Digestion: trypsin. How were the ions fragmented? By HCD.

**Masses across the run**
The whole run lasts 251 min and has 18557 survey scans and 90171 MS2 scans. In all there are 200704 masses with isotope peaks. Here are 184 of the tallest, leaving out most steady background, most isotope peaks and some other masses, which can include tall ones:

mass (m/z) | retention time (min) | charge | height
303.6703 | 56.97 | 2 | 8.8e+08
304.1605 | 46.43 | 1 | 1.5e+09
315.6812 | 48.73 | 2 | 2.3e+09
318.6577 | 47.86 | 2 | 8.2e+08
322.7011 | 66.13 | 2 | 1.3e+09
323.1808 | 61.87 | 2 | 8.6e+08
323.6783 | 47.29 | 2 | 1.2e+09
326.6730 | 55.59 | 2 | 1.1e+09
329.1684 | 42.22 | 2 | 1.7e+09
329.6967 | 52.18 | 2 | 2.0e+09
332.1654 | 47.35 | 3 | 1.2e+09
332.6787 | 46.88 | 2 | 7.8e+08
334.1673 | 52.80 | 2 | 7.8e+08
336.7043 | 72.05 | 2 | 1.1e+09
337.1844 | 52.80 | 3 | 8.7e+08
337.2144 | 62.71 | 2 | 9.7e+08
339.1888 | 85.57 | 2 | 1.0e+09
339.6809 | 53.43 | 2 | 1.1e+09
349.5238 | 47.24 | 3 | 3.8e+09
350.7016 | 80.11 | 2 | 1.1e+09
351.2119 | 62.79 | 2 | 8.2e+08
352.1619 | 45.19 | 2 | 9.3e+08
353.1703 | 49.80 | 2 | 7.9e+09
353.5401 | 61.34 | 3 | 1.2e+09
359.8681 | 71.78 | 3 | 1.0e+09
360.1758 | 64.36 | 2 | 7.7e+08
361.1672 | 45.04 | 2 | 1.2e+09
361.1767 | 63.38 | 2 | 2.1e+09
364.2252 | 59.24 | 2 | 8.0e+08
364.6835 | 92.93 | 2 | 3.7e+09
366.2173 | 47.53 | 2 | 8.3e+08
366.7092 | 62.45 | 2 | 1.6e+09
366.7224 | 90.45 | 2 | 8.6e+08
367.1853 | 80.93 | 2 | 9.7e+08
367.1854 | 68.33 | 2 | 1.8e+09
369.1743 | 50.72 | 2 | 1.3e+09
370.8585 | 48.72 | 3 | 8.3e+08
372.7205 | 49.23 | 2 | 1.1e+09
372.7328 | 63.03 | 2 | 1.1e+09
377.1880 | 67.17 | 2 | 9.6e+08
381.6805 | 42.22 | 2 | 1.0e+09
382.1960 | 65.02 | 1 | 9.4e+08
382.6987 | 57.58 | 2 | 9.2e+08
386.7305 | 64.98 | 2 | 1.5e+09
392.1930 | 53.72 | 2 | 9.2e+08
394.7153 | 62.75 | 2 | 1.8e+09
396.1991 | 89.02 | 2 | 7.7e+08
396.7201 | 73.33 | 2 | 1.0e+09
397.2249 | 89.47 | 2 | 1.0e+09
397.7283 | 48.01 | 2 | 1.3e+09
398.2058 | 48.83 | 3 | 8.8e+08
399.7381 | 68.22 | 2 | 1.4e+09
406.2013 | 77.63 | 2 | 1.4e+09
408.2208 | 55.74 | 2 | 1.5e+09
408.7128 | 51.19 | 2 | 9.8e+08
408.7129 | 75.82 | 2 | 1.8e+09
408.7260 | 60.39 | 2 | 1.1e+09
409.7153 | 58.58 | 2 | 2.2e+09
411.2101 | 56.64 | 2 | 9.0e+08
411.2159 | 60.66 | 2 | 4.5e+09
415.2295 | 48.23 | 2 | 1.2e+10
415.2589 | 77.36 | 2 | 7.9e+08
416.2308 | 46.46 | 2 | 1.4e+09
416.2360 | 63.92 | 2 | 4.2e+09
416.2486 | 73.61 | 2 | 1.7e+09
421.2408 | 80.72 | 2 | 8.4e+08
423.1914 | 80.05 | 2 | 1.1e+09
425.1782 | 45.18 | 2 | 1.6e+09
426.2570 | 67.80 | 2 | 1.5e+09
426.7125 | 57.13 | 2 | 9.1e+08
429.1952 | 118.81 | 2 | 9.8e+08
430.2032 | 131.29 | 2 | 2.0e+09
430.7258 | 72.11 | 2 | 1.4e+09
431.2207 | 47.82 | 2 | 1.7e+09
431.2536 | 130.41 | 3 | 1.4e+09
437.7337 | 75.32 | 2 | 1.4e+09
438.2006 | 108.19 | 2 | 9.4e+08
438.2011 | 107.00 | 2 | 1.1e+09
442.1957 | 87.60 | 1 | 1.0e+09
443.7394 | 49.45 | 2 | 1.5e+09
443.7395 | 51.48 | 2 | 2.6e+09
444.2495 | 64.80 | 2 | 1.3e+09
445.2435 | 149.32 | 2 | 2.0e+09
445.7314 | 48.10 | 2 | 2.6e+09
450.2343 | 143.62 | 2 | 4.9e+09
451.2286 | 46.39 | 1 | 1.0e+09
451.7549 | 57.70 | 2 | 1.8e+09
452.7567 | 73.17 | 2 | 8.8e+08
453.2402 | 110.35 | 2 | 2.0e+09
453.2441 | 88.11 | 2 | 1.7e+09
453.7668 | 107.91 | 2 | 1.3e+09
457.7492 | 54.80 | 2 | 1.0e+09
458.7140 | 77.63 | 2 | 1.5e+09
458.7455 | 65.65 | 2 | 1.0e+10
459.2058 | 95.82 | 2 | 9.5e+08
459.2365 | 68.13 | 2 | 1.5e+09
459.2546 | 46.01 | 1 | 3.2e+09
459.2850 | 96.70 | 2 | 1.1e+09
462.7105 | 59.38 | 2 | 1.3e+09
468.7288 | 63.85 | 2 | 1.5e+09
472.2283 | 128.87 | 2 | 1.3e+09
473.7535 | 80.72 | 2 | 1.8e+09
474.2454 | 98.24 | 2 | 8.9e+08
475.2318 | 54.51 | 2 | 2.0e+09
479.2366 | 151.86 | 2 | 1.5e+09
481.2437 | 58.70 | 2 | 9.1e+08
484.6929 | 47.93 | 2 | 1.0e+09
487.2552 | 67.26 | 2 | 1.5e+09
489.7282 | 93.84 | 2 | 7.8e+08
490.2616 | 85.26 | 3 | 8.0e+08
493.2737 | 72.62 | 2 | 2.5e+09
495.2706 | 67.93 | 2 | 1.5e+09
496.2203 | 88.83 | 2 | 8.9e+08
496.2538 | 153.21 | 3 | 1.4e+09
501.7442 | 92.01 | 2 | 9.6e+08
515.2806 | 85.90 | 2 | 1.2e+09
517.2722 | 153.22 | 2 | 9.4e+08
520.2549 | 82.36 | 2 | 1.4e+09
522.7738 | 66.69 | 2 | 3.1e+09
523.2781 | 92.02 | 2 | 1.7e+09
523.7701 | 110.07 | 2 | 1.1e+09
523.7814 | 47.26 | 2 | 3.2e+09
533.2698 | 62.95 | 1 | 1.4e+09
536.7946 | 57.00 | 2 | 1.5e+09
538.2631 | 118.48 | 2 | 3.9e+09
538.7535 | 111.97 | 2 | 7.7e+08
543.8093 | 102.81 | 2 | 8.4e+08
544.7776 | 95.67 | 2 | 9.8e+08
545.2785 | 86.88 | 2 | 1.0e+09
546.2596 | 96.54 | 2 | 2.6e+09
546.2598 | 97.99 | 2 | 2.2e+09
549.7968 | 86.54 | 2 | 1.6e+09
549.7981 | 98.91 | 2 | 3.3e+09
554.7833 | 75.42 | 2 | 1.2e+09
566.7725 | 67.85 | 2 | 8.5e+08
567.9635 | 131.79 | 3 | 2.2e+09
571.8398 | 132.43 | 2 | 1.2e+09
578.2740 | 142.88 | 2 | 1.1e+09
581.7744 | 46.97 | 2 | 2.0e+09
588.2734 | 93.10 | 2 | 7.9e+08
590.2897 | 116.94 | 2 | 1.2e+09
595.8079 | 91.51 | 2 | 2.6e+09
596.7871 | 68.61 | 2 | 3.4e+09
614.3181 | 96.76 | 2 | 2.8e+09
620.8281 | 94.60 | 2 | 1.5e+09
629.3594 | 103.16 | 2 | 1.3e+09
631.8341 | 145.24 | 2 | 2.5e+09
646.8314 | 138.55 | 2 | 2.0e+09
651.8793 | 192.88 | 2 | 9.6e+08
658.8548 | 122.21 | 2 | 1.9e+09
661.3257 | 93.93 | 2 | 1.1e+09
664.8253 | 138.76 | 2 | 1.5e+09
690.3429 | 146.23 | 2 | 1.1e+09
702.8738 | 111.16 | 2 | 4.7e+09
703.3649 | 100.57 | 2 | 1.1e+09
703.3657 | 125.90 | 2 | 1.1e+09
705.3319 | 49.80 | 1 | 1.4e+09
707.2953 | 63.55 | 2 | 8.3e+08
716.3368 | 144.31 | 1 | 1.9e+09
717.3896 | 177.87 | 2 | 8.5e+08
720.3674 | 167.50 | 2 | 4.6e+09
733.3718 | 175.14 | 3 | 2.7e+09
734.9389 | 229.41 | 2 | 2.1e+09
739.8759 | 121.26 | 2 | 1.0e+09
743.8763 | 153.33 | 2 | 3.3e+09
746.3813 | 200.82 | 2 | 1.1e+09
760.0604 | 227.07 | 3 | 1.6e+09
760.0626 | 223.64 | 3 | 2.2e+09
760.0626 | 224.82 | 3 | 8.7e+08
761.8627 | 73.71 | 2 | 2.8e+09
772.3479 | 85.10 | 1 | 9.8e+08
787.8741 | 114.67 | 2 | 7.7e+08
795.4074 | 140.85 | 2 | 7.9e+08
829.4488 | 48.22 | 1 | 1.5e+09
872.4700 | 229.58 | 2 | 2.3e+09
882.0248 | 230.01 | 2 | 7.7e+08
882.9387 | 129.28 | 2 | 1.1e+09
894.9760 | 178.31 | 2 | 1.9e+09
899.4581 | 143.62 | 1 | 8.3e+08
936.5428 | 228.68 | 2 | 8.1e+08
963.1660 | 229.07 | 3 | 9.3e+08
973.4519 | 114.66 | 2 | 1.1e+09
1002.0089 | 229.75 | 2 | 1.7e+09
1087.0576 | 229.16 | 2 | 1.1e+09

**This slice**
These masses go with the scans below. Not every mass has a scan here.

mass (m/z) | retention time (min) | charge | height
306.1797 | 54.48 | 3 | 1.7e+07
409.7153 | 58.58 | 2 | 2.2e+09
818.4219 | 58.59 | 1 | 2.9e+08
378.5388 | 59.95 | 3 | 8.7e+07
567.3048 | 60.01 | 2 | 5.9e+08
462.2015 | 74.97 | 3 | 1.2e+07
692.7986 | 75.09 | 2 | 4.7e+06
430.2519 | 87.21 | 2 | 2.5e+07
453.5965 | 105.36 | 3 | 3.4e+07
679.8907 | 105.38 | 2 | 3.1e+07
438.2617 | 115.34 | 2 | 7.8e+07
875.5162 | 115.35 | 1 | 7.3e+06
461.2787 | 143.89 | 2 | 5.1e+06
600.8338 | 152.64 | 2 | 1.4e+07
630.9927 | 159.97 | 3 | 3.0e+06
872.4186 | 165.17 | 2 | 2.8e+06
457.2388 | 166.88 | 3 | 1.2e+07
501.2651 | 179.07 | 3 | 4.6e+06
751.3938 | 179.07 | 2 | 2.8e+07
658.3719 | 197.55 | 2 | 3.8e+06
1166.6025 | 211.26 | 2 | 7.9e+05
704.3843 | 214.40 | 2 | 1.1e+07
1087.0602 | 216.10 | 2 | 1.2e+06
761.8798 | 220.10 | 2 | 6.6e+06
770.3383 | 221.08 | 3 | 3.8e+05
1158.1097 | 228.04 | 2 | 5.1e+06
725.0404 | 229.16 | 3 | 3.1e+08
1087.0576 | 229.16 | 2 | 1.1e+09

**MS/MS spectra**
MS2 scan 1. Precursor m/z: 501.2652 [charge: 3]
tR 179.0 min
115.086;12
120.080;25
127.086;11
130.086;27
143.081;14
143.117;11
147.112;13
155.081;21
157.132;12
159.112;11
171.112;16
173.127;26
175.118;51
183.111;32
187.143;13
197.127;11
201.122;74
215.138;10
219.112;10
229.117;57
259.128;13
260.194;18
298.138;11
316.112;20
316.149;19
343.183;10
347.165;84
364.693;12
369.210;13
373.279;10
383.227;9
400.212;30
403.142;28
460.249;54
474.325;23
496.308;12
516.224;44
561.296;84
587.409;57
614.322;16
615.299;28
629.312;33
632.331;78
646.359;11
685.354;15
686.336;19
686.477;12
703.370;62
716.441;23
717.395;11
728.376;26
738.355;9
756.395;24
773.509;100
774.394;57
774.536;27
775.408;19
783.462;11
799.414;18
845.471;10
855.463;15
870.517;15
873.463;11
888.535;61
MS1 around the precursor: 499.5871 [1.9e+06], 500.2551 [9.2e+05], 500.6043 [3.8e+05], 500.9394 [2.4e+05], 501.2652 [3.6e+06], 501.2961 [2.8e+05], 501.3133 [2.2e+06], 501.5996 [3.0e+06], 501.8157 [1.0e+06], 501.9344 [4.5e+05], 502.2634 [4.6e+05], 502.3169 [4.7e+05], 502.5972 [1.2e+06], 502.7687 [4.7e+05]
Matches:
1) ISDEALVAAATLGDR [99%]
Peak identities:
- 175.118: y1
- 347.165: y3
- 460.249: y4
- 561.296: y5
- 632.331: y6
- 703.370: y7
- 201.122: b2
- 316.149: b3
- 516.224: b5
- 629.312: b6
- 728.376: b7
- 799.414: b8
- 614.322: y6-H2O
- 615.299: y6-NH3
- 685.354: y7-H2O
- 686.336: y7-NH3
- 343.183: y7-H2O 2+
- 756.395: y8-H2O
- 855.463: y9-H2O
- 183.111: b2-H2O
- 298.138: b3-H2O
- 173.127: a2
- 115.086: int. AA-CO
- 143.081: int. AA
- 143.117: int. VA-CO
- 171.112: int. VA
- 187.143: int. TL-CO
- 197.127: int. TL-H2O
- 215.138: int. TL
- 316.112: int. DEA
- 403.142: int. SDEA

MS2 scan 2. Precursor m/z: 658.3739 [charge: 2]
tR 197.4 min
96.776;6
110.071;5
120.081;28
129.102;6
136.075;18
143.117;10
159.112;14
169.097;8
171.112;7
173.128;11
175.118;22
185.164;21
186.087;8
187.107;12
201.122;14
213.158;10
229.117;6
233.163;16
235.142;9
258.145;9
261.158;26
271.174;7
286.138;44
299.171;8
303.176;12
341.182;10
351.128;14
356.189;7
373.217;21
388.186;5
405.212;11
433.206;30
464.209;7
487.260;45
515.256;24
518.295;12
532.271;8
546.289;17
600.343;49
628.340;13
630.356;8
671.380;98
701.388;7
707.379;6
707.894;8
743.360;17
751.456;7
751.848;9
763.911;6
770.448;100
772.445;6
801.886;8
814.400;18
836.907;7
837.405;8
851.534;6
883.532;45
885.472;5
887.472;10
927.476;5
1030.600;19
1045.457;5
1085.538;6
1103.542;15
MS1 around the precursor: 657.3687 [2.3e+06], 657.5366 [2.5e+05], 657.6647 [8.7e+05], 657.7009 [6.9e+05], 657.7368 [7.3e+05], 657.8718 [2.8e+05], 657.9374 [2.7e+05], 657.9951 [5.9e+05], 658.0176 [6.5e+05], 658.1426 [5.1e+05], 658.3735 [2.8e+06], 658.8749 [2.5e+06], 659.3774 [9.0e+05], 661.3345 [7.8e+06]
Matches:
1) GDIFLVALNPTR [90%]
Peak identities:
- 175.118: y1
- 373.217: y3
- 487.260: y4
- 600.343: y5
- 671.380: y6
- 770.448: y7
- 883.532: y8
- 1030.600: y9
- 286.138: b3
- 433.206: b4
- 546.289: b5
- 356.189: y3-NH3
- 258.145: a3
- 405.212: a4
- 518.295: a5
- 143.117: int. VA-CO
- 171.112: int. VA
- 185.164: int. LV-CO
- 201.122: int. DI-CO
- 213.158: int. LV
- 229.117: int. DI
- 233.163: int. IF-CO
- 261.158: int. IF
- 299.171: int. ALN
- 120.081: imm(F)

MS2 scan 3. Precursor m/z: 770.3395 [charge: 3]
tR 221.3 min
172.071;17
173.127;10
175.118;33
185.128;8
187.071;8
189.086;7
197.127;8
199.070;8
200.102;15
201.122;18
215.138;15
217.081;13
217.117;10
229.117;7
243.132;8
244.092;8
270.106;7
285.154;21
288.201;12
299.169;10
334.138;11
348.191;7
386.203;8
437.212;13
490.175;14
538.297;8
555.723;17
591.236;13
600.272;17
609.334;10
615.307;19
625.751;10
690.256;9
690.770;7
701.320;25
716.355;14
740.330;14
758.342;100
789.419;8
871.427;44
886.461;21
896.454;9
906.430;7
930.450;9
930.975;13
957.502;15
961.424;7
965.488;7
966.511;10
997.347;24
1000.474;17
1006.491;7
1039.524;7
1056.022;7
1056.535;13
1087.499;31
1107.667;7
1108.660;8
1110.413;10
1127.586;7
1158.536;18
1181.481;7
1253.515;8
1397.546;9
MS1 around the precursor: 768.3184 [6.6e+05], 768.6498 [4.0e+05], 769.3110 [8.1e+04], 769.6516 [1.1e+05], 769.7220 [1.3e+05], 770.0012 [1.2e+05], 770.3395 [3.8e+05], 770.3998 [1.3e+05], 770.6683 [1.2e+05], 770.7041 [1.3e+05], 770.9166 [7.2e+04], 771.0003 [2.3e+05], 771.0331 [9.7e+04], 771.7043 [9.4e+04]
Matches:
1) NGITPGDC[Carbamidomethyl]SALM[Oxidation]SEVGTYFDR isolated at M+3 [80%]
2) NGITP[Oxidation]GDC[Carbamidomethyl]SALMSEVGTYFDR isolated at M+3 [5%]
Too few site-determining ions to place the modification firmly.
Peak identities, assuming the first:
- 175.118: y1
- 437.212: y3
- 600.272: y4
- 701.320: y5
- 758.342: y6
- 172.071: b2
- 285.154: b3
- 386.203: b4
- 740.330: y6-H2O
- 270.106: int. PGD

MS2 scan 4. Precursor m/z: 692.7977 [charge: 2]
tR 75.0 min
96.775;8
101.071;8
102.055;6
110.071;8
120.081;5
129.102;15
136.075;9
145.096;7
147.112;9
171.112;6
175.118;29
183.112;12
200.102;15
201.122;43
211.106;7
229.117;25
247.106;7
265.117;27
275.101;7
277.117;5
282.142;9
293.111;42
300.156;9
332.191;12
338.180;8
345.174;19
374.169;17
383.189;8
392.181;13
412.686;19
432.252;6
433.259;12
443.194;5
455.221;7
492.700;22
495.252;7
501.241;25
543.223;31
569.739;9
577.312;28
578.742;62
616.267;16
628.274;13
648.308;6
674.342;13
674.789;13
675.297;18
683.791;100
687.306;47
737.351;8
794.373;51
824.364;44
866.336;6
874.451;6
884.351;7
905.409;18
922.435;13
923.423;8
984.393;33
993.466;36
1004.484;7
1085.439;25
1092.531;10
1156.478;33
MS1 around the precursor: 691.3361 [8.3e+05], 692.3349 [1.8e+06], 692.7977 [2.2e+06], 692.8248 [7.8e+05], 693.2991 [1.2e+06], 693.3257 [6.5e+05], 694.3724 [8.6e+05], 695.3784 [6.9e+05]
Matches:
1) EVATC[Carbamidomethyl]HADYYR [99%]
Peak identities:
- 175.118: y1
- 338.180: y2
- 501.241: y3
- 616.267: y4
- 687.306: y5
- 824.364: y6
- 412.686: y6 2+
- 984.393: y7
- 492.700: y7 2+
- 1085.439: y8
- 543.223: y8 2+
- 1156.478: y9
- 578.742: y9 2+
- 628.274: y10 2+
- 229.117: b2
- 300.156: b3
- 884.351: b8
- 569.739: y9-H2O 2+
- 211.106: b2-H2O
- 282.142: b3-H2O
- 383.189: b4-H2O
- 866.336: b8-H2O
- 102.055: a1
- 201.122: a2
- 683.791: precursor-H2O 2+
- 171.112: int. VA
- 110.071: imm(H)
- 136.075: imm(Y)

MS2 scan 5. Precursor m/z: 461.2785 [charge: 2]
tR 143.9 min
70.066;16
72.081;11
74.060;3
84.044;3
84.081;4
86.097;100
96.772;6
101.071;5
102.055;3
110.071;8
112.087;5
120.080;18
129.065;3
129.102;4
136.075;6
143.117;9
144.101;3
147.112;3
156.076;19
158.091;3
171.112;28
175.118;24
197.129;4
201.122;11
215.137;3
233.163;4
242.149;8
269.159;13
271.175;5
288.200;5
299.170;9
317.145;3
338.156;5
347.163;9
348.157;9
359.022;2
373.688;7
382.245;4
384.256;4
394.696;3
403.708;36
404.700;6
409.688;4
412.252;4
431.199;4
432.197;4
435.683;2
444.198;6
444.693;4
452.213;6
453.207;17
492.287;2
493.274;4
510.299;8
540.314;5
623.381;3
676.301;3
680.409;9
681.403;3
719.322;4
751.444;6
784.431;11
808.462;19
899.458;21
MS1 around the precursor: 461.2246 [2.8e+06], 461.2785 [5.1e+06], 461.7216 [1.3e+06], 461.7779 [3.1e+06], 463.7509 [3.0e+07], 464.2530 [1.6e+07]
Matches:
1) LGAGLQILH [99%]
Peak identities:
- 156.076: y1
- 269.159: y2
- 382.245: y3
- 510.299: y4
- 623.381: y5
- 680.409: y6
- 751.444: y7
- 808.462: y8
- 171.112: b2
- 242.149: b3
- 299.170: b4
- 412.252: b5
- 540.314: b6
- 492.287: y4-H2O
- 493.274: y4-NH3
- 143.117: a2
- 271.175: a4
- 384.256: a5
- 129.065: int. GA
- 84.044: imm(Q-NH3)
- 86.097: imm(L/I)
- 101.071: imm(Q)
- 110.071: imm(H)

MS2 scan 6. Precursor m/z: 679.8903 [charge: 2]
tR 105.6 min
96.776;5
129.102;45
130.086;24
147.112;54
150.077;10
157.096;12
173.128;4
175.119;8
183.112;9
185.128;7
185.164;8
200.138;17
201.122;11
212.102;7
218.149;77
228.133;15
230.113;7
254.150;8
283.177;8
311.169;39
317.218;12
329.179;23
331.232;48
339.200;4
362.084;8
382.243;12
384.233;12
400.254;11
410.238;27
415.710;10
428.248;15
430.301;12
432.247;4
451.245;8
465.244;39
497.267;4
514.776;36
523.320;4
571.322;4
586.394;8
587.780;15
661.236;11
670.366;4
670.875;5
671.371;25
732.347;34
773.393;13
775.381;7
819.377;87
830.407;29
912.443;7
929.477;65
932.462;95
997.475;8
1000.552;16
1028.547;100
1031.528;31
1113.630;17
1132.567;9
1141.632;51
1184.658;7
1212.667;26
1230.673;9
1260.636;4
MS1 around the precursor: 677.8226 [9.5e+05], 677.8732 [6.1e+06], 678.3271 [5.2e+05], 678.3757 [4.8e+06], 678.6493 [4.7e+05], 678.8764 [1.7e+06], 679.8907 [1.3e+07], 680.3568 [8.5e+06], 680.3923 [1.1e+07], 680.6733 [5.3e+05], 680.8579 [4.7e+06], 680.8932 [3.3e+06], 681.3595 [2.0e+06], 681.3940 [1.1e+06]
Matches:
1) RVQPYEGVVIAK [99%]
Peak identities:
- 147.112: y1
- 218.149: y2
- 331.232: y3
- 430.301: y4
- 586.394: y6
- 384.233: b3
- 773.393: b6
- 830.407: b7
- 415.710: b7 2+
- 929.477: b8
- 465.244: b8 2+
- 1028.547: b9
- 514.776: b9 2+
- 1141.632: b10
- 571.322: b10 2+
- 1212.667: b11
- 129.102: y1-H2O
- 130.086: y1-NH3
- 200.138: y2-H2O
- 201.122: y2-NH3
- 1184.658: y11-H2O
- 1000.552: a9
- 1113.630: a10
- 671.371: precursor-NH3 2+
- 157.096: int. GV
- 185.128: int. IA
- 228.133: int. VQ

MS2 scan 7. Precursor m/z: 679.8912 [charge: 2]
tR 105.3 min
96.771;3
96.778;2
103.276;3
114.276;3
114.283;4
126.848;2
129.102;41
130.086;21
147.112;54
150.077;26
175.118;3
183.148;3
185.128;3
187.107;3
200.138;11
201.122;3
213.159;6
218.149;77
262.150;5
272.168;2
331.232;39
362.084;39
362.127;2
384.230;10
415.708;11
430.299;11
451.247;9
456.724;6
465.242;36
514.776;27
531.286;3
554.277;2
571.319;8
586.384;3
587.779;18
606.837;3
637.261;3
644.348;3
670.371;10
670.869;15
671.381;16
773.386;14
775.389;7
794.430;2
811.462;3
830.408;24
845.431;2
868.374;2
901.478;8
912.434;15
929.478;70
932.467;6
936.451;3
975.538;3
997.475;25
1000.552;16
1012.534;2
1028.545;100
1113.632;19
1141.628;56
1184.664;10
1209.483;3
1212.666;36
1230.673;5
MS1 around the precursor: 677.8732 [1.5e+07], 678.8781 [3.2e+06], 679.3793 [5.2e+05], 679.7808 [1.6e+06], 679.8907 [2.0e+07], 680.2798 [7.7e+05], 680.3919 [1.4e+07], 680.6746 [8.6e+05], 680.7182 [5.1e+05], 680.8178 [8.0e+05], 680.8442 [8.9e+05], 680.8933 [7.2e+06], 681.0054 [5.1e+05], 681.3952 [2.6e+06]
The same precursor as scan 6 and at about the same time. Recurring here: that scan's b10, b10 2+, b11, y1, y2, y3, y4 and y6.
Matches:
1) RVQPYEGVVIAK [99%]
Peak identities:
- 147.112: y1
- 218.149: y2
- 331.232: y3
- 430.299: y4
- 586.384: y6
- 975.538: y9
- 384.230: b3
- 644.348: b5
- 773.386: b6
- 830.408: b7
- 415.708: b7 2+
- 929.478: b8
- 465.242: b8 2+
- 1028.545: b9
- 514.776: b9 2+
- 1141.628: b10
- 571.319: b10 2+
- 1212.666: b11
- 606.837: b11 2+
- 129.102: y1-H2O
- 130.086: y1-NH3
- 200.138: y2-H2O
- 201.122: y2-NH3
- 1184.664: y11-H2O
- 456.724: b8-NH3 2+
- 901.478: a8
- 1000.552: a9
- 1113.632: a10
- 671.381: precursor-NH3 2+
- 185.128: int. IA
- 213.159: int. VI

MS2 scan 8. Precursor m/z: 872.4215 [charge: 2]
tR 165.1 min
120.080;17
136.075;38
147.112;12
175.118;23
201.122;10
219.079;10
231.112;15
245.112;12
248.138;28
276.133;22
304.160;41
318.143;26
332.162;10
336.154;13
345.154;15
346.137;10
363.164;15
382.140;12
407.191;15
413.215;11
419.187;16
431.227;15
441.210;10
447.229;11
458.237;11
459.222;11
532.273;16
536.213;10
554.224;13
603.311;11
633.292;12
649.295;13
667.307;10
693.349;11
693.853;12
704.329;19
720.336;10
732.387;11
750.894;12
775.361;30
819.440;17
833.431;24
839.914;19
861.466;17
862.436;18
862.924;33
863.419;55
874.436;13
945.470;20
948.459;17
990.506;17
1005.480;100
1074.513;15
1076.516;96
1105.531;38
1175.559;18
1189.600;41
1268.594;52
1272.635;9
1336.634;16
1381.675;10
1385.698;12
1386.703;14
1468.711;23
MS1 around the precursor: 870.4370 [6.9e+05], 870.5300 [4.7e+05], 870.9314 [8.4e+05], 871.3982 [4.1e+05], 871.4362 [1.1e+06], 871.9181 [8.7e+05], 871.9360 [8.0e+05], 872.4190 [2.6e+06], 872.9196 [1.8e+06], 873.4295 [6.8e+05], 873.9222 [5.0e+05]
Matches: no reliable match

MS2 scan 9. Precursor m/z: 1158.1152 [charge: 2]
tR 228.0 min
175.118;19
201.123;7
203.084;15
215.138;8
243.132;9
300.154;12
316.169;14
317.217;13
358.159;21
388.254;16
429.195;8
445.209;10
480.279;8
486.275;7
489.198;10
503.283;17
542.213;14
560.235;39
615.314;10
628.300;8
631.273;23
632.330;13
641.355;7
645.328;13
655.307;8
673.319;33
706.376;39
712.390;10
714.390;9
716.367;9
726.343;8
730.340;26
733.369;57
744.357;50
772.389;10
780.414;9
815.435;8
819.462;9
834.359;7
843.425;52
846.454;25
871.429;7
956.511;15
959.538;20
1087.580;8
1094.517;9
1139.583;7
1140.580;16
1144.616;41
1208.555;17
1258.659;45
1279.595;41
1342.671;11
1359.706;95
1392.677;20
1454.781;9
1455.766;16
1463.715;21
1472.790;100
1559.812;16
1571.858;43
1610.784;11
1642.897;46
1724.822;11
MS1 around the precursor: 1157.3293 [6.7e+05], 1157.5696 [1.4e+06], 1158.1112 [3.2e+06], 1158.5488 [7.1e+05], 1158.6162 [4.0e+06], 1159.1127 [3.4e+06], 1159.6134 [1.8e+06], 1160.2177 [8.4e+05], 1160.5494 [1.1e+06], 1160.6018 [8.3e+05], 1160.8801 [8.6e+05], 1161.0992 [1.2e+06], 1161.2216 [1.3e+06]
Matches:
1) AMLEDIAVLTNGQLITEDAGLK [90%]
Peak identities:
- 317.217: y3
- 388.254: y4
- 503.283: y5
- 733.369: y7
- 846.454: y8
- 959.538: y9
- 1144.616: y11
- 1258.659: y12
- 1359.706: y13
- 1472.790: y14
- 1571.858: y15
- 1642.897: y16
- 203.084: b2
- 316.169: b3
- 445.209: b4
- 560.235: b5
- 673.319: b6
- 744.357: b7
- 843.425: b8
- 956.511: b9
- 1342.671: y13-NH3
- 1454.781: y14-H2O
- 1455.766: y14-NH3
- 655.307: b6-H2O
- 726.343: b7-H2O
- 645.328: a6
- 716.367: a7
- 815.435: a8
- 215.138: int. LT
- 243.132: int. LE
- 300.154: int. DIA
- 358.159: int. LED
- 429.195: int. EDIA
- 489.198: int. MLED

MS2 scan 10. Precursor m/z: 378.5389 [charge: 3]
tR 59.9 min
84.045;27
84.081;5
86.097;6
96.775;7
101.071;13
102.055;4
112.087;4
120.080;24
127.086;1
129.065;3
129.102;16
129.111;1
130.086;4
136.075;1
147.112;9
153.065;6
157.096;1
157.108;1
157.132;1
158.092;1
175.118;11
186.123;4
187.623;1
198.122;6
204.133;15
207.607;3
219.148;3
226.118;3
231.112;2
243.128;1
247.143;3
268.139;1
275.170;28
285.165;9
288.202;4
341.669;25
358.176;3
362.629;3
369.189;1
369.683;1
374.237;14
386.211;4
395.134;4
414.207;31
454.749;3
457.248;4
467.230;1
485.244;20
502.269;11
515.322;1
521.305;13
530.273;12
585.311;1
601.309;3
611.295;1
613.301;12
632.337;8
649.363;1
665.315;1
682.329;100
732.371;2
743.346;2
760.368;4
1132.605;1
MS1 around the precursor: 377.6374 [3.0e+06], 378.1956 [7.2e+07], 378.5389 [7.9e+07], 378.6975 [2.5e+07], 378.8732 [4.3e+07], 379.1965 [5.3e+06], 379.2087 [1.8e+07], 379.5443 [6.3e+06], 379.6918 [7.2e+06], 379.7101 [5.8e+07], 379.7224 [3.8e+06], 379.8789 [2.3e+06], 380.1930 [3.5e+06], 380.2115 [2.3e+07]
Matches:
1) RQEAQFVAGK [99%]
Peak identities:
- 147.112: y1
- 204.133: y2
- 275.170: y3
- 374.237: y4
- 187.623: y4 2+
- 521.305: y5
- 649.363: y6
- 285.165: b2
- 414.207: b3
- 207.607: b3 2+
- 485.244: b4
- 243.128: b4 2+
- 613.301: b5
- 760.368: b6
- 129.102: y1-H2O
- 130.086: y1-NH3
- 186.123: y2-H2O
- 632.337: y6-NH3
- 268.139: b2-NH3
- 467.230: b4-H2O
- 743.346: b6-NH3
- 129.111: a1
- 386.211: a3
- 457.248: a4
- 585.311: a5
- 732.371: a6
- 84.045: imm(E-H2O)
- 84.081: imm(K-NH3)
- 101.071: imm(Q)
- 102.055: imm(E)
- 112.087: imm(R-NH3)
- 120.080: imm(F)

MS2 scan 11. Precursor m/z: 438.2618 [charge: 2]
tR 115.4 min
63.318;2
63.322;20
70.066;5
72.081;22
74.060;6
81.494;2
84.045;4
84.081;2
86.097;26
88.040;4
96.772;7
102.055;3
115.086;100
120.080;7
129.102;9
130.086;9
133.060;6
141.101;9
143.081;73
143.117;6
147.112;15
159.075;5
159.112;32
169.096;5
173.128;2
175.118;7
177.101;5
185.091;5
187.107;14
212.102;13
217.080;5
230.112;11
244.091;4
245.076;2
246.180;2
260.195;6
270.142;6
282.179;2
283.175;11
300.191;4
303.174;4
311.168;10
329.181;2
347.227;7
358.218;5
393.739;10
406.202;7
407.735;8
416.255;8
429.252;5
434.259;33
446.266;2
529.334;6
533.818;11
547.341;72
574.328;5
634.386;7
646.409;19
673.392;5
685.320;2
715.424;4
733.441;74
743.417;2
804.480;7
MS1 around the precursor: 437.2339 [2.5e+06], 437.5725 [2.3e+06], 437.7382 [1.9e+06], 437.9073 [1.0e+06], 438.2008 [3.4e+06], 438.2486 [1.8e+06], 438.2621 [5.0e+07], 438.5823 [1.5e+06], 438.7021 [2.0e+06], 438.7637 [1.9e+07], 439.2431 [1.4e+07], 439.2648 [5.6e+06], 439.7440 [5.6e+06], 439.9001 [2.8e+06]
Matches:
1) AASVLSSLK [99%]
Peak identities:
- 147.112: y1
- 260.195: y2
- 347.227: y3
- 434.259: y4
- 547.341: y5
- 646.409: y6
- 733.441: y7
- 804.480: y8
- 143.081: b2
- 230.112: b3
- 329.181: b4
- 129.102: y1-H2O
- 130.086: y1-NH3
- 529.334: y5-H2O
- 715.424: y7-H2O
- 358.218: y7-H2O 2+
- 393.739: y8-H2O 2+
- 212.102: b3-H2O
- 311.168: b4-H2O
- 115.086: a2
- 429.252: precursor-H2O 2+
- 159.075: int. AS
- 159.112: int. SV-CO
- 169.096: int. SV-H2O
- 187.107: int. SV
- 282.179: int. SVL-H2O
- 300.191: int. SVL
- 72.081: imm(V)
- 84.081: imm(K-NH3)
- 86.097: imm(L/I)

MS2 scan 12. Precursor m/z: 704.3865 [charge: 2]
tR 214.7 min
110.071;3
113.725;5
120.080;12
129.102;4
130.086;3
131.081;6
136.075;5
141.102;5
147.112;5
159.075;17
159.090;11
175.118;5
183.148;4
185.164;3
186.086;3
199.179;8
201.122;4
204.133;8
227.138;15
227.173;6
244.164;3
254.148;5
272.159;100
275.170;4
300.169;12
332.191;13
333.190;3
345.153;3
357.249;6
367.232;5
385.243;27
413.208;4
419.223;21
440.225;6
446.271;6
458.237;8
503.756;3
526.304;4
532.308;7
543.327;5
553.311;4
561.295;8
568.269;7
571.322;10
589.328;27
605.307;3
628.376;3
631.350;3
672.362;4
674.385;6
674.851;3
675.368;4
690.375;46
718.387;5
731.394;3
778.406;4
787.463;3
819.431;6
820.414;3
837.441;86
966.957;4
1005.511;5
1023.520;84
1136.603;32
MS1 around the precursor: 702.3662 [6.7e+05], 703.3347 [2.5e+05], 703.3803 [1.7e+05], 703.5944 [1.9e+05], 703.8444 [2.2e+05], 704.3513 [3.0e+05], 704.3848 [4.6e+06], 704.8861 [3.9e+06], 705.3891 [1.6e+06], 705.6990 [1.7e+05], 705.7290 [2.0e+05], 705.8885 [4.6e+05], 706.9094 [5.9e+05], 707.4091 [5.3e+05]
Matches:
1) SAILWFTGLSGAGK [99%]
Peak identities:
- 147.112: y1
- 204.133: y2
- 275.170: y3
- 332.191: y4
- 419.223: y5
- 532.308: y6
- 589.328: y7
- 690.375: y8
- 837.441: y9
- 1023.520: y10
- 1136.603: y11
- 159.075: b2
- 272.159: b3
- 385.243: b4
- 571.322: b5
- 718.387: b6
- 819.431: b7
- 129.102: y1-H2O
- 130.086: y1-NH3
- 672.362: y8-H2O
- 820.414: y9-NH3
- 1005.511: y10-H2O
- 254.148: b3-H2O
- 367.232: b4-H2O
- 553.311: b5-H2O
- 131.081: a2
- 244.164: a3
- 357.249: a4
- 543.327: a5
- 186.086: int. GAG
- 199.179: int. IL-CO
- 201.122: int. LS
- 227.173: int. IL
- 300.169: int. LW
- 120.080: imm(F)
- 159.090: imm(W)

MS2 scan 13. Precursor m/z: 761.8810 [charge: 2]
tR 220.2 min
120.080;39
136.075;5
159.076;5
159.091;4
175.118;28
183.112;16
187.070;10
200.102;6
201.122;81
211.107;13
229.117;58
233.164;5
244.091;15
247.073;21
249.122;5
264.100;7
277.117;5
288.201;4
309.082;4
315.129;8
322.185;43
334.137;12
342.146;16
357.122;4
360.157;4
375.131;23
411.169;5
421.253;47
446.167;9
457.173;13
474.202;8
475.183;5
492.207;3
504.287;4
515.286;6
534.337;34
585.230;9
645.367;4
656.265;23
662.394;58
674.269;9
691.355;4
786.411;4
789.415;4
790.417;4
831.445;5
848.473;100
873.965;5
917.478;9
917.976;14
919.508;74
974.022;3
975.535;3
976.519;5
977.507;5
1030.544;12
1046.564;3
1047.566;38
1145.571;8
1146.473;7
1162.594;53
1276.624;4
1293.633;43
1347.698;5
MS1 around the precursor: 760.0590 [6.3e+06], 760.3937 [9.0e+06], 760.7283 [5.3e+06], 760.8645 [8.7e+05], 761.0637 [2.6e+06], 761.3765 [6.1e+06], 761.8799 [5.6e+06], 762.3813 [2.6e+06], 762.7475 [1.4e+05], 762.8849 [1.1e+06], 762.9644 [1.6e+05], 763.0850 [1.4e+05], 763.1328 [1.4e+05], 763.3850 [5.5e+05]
Matches:
1) EVMDQAWQIVFR isolated at M+1 [99%]
Peak identities:
- 175.118: y1
- 322.185: y2
- 421.253: y3
- 534.337: y4
- 662.394: y5
- 848.473: y6
- 919.508: y7
- 1047.566: y8
- 1162.594: y9
- 1293.633: y10
- 229.117: b2
- 360.157: b3
- 475.183: b4
- 645.367: y5-NH3
- 831.445: y6-NH3
- 1030.544: y8-NH3
- 1145.571: y9-NH3
- 211.107: b2-H2O
- 342.146: b3-H2O
- 457.173: b4-H2O
- 585.230: b5-H2O
- 656.265: b6-H2O
- 201.122: a2
- 200.102: int. QA
- 244.091: int. DQ
- 247.073: int. MD
- 315.129: int. DQA
- 375.131: int. MDQ
- 446.167: int. MDQA
- 474.202: int. VMDQ
- 120.080: imm(F)
- 159.091: imm(W)

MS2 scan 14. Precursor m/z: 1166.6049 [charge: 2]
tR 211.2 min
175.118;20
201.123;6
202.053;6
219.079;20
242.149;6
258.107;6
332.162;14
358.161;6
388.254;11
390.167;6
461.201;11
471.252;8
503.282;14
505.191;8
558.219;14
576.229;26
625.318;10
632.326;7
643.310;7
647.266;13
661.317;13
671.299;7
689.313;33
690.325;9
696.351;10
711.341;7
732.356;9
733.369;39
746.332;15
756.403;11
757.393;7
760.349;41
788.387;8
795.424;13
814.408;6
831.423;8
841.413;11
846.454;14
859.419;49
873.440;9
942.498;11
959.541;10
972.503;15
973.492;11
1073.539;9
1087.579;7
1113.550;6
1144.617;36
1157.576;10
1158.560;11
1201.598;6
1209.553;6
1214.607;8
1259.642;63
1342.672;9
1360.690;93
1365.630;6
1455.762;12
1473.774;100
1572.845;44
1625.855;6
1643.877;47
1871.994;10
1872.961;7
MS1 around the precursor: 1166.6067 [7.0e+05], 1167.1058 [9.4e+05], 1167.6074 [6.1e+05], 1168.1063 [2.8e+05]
Relative to scan 9, the neutral mass is about 16.98 Da heavier. Shared peaks include scan 9's y4, y5, y7, y8, y9 and y11.
Matches:
1) AM[Oxidation]LEDIAVLTN[Deamidated]GQLITEDAGLK [99%]
Peak identities:
- 388.254: y4
- 503.282: y5
- 632.326: y6
- 733.369: y7
- 846.454: y8
- 959.541: y9
- 1144.617: y11
- 1259.642: y12
- 1360.690: y13
- 1473.774: y14
- 1572.845: y15
- 1643.877: y16
- 1871.994: y18
- 219.079: b2
- 332.162: b3
- 461.201: b4
- 576.229: b5
- 689.313: b6
- 760.349: b7
- 859.419: b8
- 972.503: b9
- 1073.539: b10
- 1342.672: y13-H2O
- 1455.762: y14-H2O
- 1625.855: y16-H2O
- 558.219: b5-H2O
- 625.318: b6-CH4SO
- 671.299: b6-H2O
- 696.351: b7-CH4SO
- 795.424: b8-CH4SO
- 841.413: b8-H2O
- 661.317: a6
- 732.356: a7
- 831.423: a8
- 242.149: int. QL
- 358.161: int. LED
- 390.167: int. M[Oxidation]LE
- 505.191: int. M[Oxidation]LED

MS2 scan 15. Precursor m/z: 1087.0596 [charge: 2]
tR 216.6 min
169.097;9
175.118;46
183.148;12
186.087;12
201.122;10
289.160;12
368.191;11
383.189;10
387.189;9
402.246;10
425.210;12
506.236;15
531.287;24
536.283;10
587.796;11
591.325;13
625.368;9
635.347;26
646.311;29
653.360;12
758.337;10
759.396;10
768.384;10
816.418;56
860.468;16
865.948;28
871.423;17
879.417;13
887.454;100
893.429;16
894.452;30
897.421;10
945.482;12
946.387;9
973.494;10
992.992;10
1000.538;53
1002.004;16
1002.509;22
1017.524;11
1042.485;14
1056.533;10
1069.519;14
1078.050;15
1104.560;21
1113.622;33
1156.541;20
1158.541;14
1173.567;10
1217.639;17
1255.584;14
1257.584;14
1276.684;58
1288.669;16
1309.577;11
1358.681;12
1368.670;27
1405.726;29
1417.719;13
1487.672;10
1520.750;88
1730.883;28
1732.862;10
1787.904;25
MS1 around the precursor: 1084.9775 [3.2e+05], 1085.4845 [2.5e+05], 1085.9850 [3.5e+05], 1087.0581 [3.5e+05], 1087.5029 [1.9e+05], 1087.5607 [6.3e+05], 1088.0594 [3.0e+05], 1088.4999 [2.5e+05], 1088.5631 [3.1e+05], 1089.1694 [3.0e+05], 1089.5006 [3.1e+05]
Matches:
1) VAGGTGPLDEYLIAGLDEINR [99%]
Peak identities:
- 175.118: y1
- 289.160: y2
- 402.246: y3
- 531.287: y4
- 646.311: y5
- 759.396: y6
- 816.418: y7
- 887.454: y8
- 1000.538: y9
- 1113.622: y10
- 1276.684: y11
- 1405.726: y12
- 1520.750: y13
- 1730.883: y15
- 865.948: y15 2+
- 1787.904: y16
- 894.452: y16 2+
- 973.494: y18 2+
- 1002.004: y19 2+
- 653.360: b8
- 768.384: b9
- 897.421: b10
- 1173.567: b12
- 992.992: y19-H2O 2+
- 368.191: b5-H2O
- 425.210: b6-H2O
- 635.347: b8-H2O
- 879.417: b10-H2O
- 1042.485: b11-H2O
- 625.368: a8
- 1078.050: precursor-H2O 2+
- 186.087: int. AGG
- 383.189: int. GPLD
- 1002.509: y19 2+ iso1

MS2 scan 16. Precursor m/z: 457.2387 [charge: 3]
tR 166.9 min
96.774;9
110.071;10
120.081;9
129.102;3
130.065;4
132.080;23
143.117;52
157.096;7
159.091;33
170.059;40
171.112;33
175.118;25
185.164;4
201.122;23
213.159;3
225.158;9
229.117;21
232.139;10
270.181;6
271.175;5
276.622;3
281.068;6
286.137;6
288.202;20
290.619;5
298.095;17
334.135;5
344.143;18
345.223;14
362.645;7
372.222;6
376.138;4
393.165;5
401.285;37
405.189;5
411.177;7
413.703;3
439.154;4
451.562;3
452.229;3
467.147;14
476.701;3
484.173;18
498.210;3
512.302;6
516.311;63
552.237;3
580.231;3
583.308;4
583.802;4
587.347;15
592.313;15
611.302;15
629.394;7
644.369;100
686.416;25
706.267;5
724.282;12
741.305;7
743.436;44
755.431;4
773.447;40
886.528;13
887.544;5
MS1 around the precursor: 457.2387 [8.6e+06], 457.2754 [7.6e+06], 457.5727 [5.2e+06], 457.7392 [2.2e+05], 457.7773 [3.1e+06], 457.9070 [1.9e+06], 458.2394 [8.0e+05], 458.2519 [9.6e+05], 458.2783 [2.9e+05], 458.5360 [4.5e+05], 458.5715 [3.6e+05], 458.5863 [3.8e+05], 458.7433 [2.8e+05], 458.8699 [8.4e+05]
Matches:
1) WC[Carbamidomethyl]HISGLDLVR[Methyl] [35%]
Peak identities:
- 288.202: y2
- 401.285: y3
- 516.311: y4
- 629.394: y5
- 686.416: y6
- 773.447: y7
- 886.528: y8
- 512.302: y9 2+
- 592.313: y10 2+
- 484.173: b3
- 741.305: b6
- 271.175: y2-NH3
- 755.431: y7-H2O
- 583.308: y10-H2O 2+
- 583.802: y10-NH3 2+
- 451.562: precursor-NH3 3+
- 286.137: int. GLD
- 411.177: int. C[Carbamidomethyl]HI
- 498.210: int. C[Carbamidomethyl]HIS
- 110.071: imm(H)
- 159.091: imm(W)

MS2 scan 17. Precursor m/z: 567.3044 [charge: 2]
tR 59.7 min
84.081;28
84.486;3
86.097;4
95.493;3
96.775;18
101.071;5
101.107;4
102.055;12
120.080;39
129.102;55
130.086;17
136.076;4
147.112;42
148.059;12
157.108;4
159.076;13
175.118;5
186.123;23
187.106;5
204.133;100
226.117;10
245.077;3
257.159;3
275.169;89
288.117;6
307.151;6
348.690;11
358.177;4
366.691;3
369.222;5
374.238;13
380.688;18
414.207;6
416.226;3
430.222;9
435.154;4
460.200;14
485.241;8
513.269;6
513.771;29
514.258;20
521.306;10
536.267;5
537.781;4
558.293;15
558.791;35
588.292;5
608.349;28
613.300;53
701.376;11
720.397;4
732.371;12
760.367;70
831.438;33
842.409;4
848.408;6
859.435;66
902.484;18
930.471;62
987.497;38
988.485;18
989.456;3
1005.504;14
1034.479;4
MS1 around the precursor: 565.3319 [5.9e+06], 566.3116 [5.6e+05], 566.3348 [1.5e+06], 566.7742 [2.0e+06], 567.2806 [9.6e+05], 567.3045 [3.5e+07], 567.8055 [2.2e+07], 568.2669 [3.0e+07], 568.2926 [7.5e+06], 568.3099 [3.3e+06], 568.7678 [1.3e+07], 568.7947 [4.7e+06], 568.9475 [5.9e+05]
The same neutral mass as scan 10, at another charge and at about the same time. Shared peaks include scan 10's b4, b5, b6, y1, y2, y3, y4 and y5.
Matches:
1) RQEAQFVAGK [99%]
Peak identities:
- 147.112: y1
- 204.133: y2
- 275.169: y3
- 374.238: y4
- 521.306: y5
- 720.397: y7
- 414.207: b3
- 485.241: b4
- 613.300: b5
- 307.151: b5 2+
- 760.367: b6
- 380.688: b6 2+
- 859.435: b7
- 430.222: b7 2+
- 930.471: b8
- 987.497: b9
- 129.102: y1-H2O
- 130.086: y1-NH3
- 186.123: y2-H2O
- 187.106: y2-NH3
- 257.159: y3-H2O
- 831.438: y8-H2O
- 842.409: b7-NH3
- 732.371: a6
- 558.293: precursor-H2O 2+
- 558.791: precursor-NH3 2+
- 84.081: imm(K-NH3)
- 101.071: imm(Q)
- 101.107: imm(K)
- 102.055: imm(E)
- 120.080: imm(F)

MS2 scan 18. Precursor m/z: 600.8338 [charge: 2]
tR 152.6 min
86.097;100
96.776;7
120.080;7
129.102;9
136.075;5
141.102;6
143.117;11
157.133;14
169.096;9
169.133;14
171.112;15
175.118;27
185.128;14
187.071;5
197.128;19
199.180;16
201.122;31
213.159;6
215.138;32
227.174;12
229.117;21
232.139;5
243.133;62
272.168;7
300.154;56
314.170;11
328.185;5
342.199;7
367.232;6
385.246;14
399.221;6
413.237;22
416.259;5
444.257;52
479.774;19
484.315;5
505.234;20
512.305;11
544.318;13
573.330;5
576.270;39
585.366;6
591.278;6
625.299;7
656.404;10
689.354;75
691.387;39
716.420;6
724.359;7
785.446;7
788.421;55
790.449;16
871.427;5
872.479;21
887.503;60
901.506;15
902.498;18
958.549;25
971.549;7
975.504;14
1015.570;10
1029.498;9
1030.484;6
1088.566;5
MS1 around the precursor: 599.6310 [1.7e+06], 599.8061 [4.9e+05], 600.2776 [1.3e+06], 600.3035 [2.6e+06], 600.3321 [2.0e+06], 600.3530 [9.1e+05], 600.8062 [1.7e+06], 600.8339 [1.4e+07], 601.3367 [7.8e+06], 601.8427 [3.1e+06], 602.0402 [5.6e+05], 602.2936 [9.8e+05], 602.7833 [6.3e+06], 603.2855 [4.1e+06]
Matches: unassigned

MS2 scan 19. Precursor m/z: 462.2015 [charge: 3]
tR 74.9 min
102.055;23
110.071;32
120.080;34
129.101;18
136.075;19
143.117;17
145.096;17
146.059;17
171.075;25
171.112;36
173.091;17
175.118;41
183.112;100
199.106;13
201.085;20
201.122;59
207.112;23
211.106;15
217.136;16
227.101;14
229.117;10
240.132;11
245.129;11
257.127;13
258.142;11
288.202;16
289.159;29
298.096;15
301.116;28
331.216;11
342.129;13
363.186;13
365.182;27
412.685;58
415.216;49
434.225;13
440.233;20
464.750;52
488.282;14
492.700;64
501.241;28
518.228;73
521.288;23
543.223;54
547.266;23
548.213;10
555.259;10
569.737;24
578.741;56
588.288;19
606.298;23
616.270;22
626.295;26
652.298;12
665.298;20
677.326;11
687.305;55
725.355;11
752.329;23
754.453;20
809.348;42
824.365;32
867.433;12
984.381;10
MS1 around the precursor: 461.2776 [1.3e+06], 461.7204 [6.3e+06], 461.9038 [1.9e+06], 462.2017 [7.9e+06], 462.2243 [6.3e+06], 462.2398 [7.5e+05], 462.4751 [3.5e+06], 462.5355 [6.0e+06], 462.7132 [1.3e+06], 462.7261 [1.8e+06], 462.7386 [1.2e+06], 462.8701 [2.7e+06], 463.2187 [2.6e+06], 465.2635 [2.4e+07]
Same neutral mass as scan 4, at another charge and at about the same time. The peaks in common include that scan's y3, y4, y5, y6, y6 2+, y7 2+, y8 2+ and y9 2+.
Matches:
1) EVATC[Carbamidomethyl]HADYYR [99%]
Peak identities:
- 175.118: y1
- 501.241: y3
- 616.270: y4
- 687.305: y5
- 824.365: y6
- 412.685: y6 2+
- 492.700: y7 2+
- 543.223: y8 2+
- 578.741: y9 2+
- 229.117: b2
- 569.737: y9-H2O 2+
- 211.106: b2-H2O
- 102.055: a1
- 201.122: a2
- 110.071: imm(H)
- 136.075: imm(Y)

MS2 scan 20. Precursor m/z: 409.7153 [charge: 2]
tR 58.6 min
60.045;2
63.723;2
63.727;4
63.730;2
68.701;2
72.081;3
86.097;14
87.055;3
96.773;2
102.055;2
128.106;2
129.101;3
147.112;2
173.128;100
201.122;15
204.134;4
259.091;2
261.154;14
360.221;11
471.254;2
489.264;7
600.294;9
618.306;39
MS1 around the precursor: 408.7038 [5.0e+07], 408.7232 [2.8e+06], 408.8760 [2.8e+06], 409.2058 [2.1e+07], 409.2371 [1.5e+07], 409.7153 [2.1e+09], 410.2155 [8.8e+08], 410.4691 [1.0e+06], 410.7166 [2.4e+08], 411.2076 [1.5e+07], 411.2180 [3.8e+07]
Matches:
1) SIEEVGGK [99%]
Peak identities:
- 147.112: y1
- 204.134: y2
- 261.154: y3
- 360.221: y4
- 489.264: y5
- 618.306: y6
- 201.122: b2
- 129.101: y1-H2O
- 471.254: y5-H2O
- 600.294: y6-H2O
- 60.045: a1
- 173.128: a2
- 259.091: int. EE
- 72.081: imm(V)
- 86.097: imm(L/I)
- 102.055: imm(E)

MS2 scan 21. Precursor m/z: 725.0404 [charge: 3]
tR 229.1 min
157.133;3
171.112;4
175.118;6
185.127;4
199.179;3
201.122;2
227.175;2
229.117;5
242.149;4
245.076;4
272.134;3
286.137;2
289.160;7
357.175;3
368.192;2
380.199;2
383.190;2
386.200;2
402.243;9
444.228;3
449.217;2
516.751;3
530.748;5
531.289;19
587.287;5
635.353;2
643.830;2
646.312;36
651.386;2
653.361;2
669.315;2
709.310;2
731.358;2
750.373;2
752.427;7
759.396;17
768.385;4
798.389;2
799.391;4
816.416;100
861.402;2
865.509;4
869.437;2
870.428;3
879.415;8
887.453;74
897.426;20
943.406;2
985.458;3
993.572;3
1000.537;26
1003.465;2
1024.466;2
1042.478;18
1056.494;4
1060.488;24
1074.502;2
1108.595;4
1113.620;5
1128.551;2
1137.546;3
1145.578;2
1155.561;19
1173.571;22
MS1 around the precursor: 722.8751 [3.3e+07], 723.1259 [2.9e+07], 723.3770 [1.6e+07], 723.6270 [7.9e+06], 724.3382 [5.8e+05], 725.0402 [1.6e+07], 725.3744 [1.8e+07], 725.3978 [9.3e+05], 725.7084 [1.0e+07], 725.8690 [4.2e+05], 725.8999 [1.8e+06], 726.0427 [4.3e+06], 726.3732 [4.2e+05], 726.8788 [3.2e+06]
Same neutral mass as scan 15, in a different charge state, but 12 min later. The peaks in common include that scan's y3, y4, y5, y6, y7, y8, y9 and y10.
Matches:
1) VAGGTGPLDEYLIAGLDEINR [99%]
Peak identities:
- 175.118: y1
- 289.160: y2
- 402.243: y3
- 531.289: y4
- 646.312: y5
- 759.396: y6
- 380.199: y6 2+
- 816.416: y7
- 887.453: y8
- 444.228: y8 2+
- 1000.537: y9
- 1113.620: y10
- 171.112: b2
- 386.200: b5
- 653.361: b8
- 768.385: b9
- 897.426: b10
- 1060.488: b11
- 1173.571: b12
- 272.134: y2-NH3
- 799.391: y7-NH3
- 869.437: y8-H2O
- 870.428: y8-NH3
- 368.192: b5-H2O
- 635.353: b8-H2O
- 750.373: b9-H2O
- 879.415: b10-H2O
- 1042.478: b11-H2O
- 1155.561: b12-H2O
- 1145.578: a12
- 157.133: int. IA-CO
- 185.127: int. IA
- 199.179: int. LI-CO
- 201.122: int. LD-CO
- 227.175: int. LI
- 229.117: int. LD
- 242.149: int. IAG
- 245.076: int. DE
- 286.137: int. GLD
- 357.175: int. EIN
- 383.190: int. GPLD
- 731.358: int. PLDEYL

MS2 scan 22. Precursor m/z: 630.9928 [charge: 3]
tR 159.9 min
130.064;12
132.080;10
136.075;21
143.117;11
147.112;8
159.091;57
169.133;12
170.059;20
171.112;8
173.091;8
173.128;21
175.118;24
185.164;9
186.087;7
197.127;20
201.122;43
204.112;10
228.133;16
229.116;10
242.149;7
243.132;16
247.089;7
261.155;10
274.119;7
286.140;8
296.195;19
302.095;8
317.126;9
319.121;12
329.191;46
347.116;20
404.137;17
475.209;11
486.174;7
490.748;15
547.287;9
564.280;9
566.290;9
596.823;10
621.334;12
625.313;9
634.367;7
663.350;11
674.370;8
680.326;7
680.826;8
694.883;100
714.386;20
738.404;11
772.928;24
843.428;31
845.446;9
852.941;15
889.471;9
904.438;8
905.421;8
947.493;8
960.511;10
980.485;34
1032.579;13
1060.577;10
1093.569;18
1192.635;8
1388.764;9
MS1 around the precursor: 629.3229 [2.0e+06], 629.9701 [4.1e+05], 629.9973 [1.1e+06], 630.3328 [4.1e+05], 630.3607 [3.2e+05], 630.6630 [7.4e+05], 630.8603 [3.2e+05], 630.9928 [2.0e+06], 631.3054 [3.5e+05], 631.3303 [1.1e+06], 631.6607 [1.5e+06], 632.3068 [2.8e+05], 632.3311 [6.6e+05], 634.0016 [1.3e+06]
Matches: none found

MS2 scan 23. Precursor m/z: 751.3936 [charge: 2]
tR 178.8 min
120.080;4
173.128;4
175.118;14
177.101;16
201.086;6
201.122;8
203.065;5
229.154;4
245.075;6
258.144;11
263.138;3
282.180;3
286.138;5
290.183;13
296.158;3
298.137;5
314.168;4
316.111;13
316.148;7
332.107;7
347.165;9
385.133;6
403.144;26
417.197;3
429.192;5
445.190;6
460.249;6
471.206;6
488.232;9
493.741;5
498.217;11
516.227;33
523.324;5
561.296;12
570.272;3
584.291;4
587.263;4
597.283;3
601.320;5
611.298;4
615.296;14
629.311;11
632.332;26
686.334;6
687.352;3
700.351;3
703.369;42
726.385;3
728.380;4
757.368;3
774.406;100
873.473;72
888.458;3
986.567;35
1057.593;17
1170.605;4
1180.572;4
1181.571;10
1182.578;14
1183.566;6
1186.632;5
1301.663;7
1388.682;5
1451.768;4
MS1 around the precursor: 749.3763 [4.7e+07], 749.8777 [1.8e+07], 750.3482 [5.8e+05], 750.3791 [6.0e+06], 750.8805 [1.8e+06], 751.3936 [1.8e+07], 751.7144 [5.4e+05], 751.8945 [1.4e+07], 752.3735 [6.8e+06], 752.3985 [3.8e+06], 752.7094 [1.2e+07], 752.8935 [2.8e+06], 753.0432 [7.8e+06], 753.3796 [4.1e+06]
The same neutral mass as scan 1, at another charge and at about the same time. Shared peaks include scan 1's b6, b7, y1, y3, y4, y5, y6 and y7.
Matches:
1) ISDEALVAAATLGDR [99%]
Peak identities:
- 175.118: y1
- 347.165: y3
- 460.249: y4
- 561.296: y5
- 632.332: y6
- 703.369: y7
- 774.406: y8
- 873.473: y9
- 1057.593: y11
- 1186.632: y12
- 1301.663: y13
- 1388.682: y14
- 201.122: b2
- 316.148: b3
- 445.190: b4
- 516.227: b5
- 629.311: b6
- 728.380: b7
- 298.137: b3-H2O
- 498.217: b5-H2O
- 611.298: b6-H2O
- 173.128: a2
- 417.197: a4
- 488.232: a5
- 601.320: a6
- 201.086: int. EA
- 203.065: int. SD
- 245.075: int. DE
- 286.138: int. LGD
- 296.158: int. EAL-H2O
- 314.168: int. EAL
- 316.111: int. DEA
- 332.107: int. SDE
- 403.144: int. SDEA
- 429.192: int. DEAL

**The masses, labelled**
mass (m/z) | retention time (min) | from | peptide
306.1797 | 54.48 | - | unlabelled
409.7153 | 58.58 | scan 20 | SIEEVGGK
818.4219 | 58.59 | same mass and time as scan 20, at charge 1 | SIEEVGGK
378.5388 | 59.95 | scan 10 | RQEAQFVAGK
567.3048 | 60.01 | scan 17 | RQEAQFVAGK
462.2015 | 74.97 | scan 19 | EVATC[Carbamidomethyl]HADYYR
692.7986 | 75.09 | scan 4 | EVATC[Carbamidomethyl]HADYYR
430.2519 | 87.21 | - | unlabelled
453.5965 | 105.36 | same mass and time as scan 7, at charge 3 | RVQPYEGVVIAK
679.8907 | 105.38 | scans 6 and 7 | RVQPYEGVVIAK
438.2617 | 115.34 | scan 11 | AASVLSSLK
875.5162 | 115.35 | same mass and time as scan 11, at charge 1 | AASVLSSLK
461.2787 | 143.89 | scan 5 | LGAGLQILH
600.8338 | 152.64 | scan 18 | unlabelled
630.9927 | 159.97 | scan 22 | unlabelled
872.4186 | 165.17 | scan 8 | unlabelled
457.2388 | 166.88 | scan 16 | WC[Carbamidomethyl]HISGLDLVR[Methyl] (only a guess)
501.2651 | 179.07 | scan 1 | ISDEALVAAATLGDR
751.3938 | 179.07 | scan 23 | ISDEALVAAATLGDR
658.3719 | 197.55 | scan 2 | GDIFLVALNPTR
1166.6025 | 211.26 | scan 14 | AM[Oxidation]LEDIAVLTN[Deamidated]GQLITEDAGLK
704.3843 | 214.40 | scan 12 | SAILWFTGLSGAGK
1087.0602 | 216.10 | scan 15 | VAGGTGPLDEYLIAGLDEINR
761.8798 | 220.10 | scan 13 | EVMDQAWQIVFR isolated at M+1
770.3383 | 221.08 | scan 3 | NGITPGDC[Carbamidomethyl]SALM[Oxidation]SEVGTYFDR isolated at M+3 (site uncertain)
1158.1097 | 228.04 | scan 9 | AMLEDIAVLTNGQLITEDAGLK
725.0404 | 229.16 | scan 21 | VAGGTGPLDEYLIAGLDEINR
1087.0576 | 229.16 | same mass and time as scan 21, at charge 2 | VAGGTGPLDEYLIAGLDEINR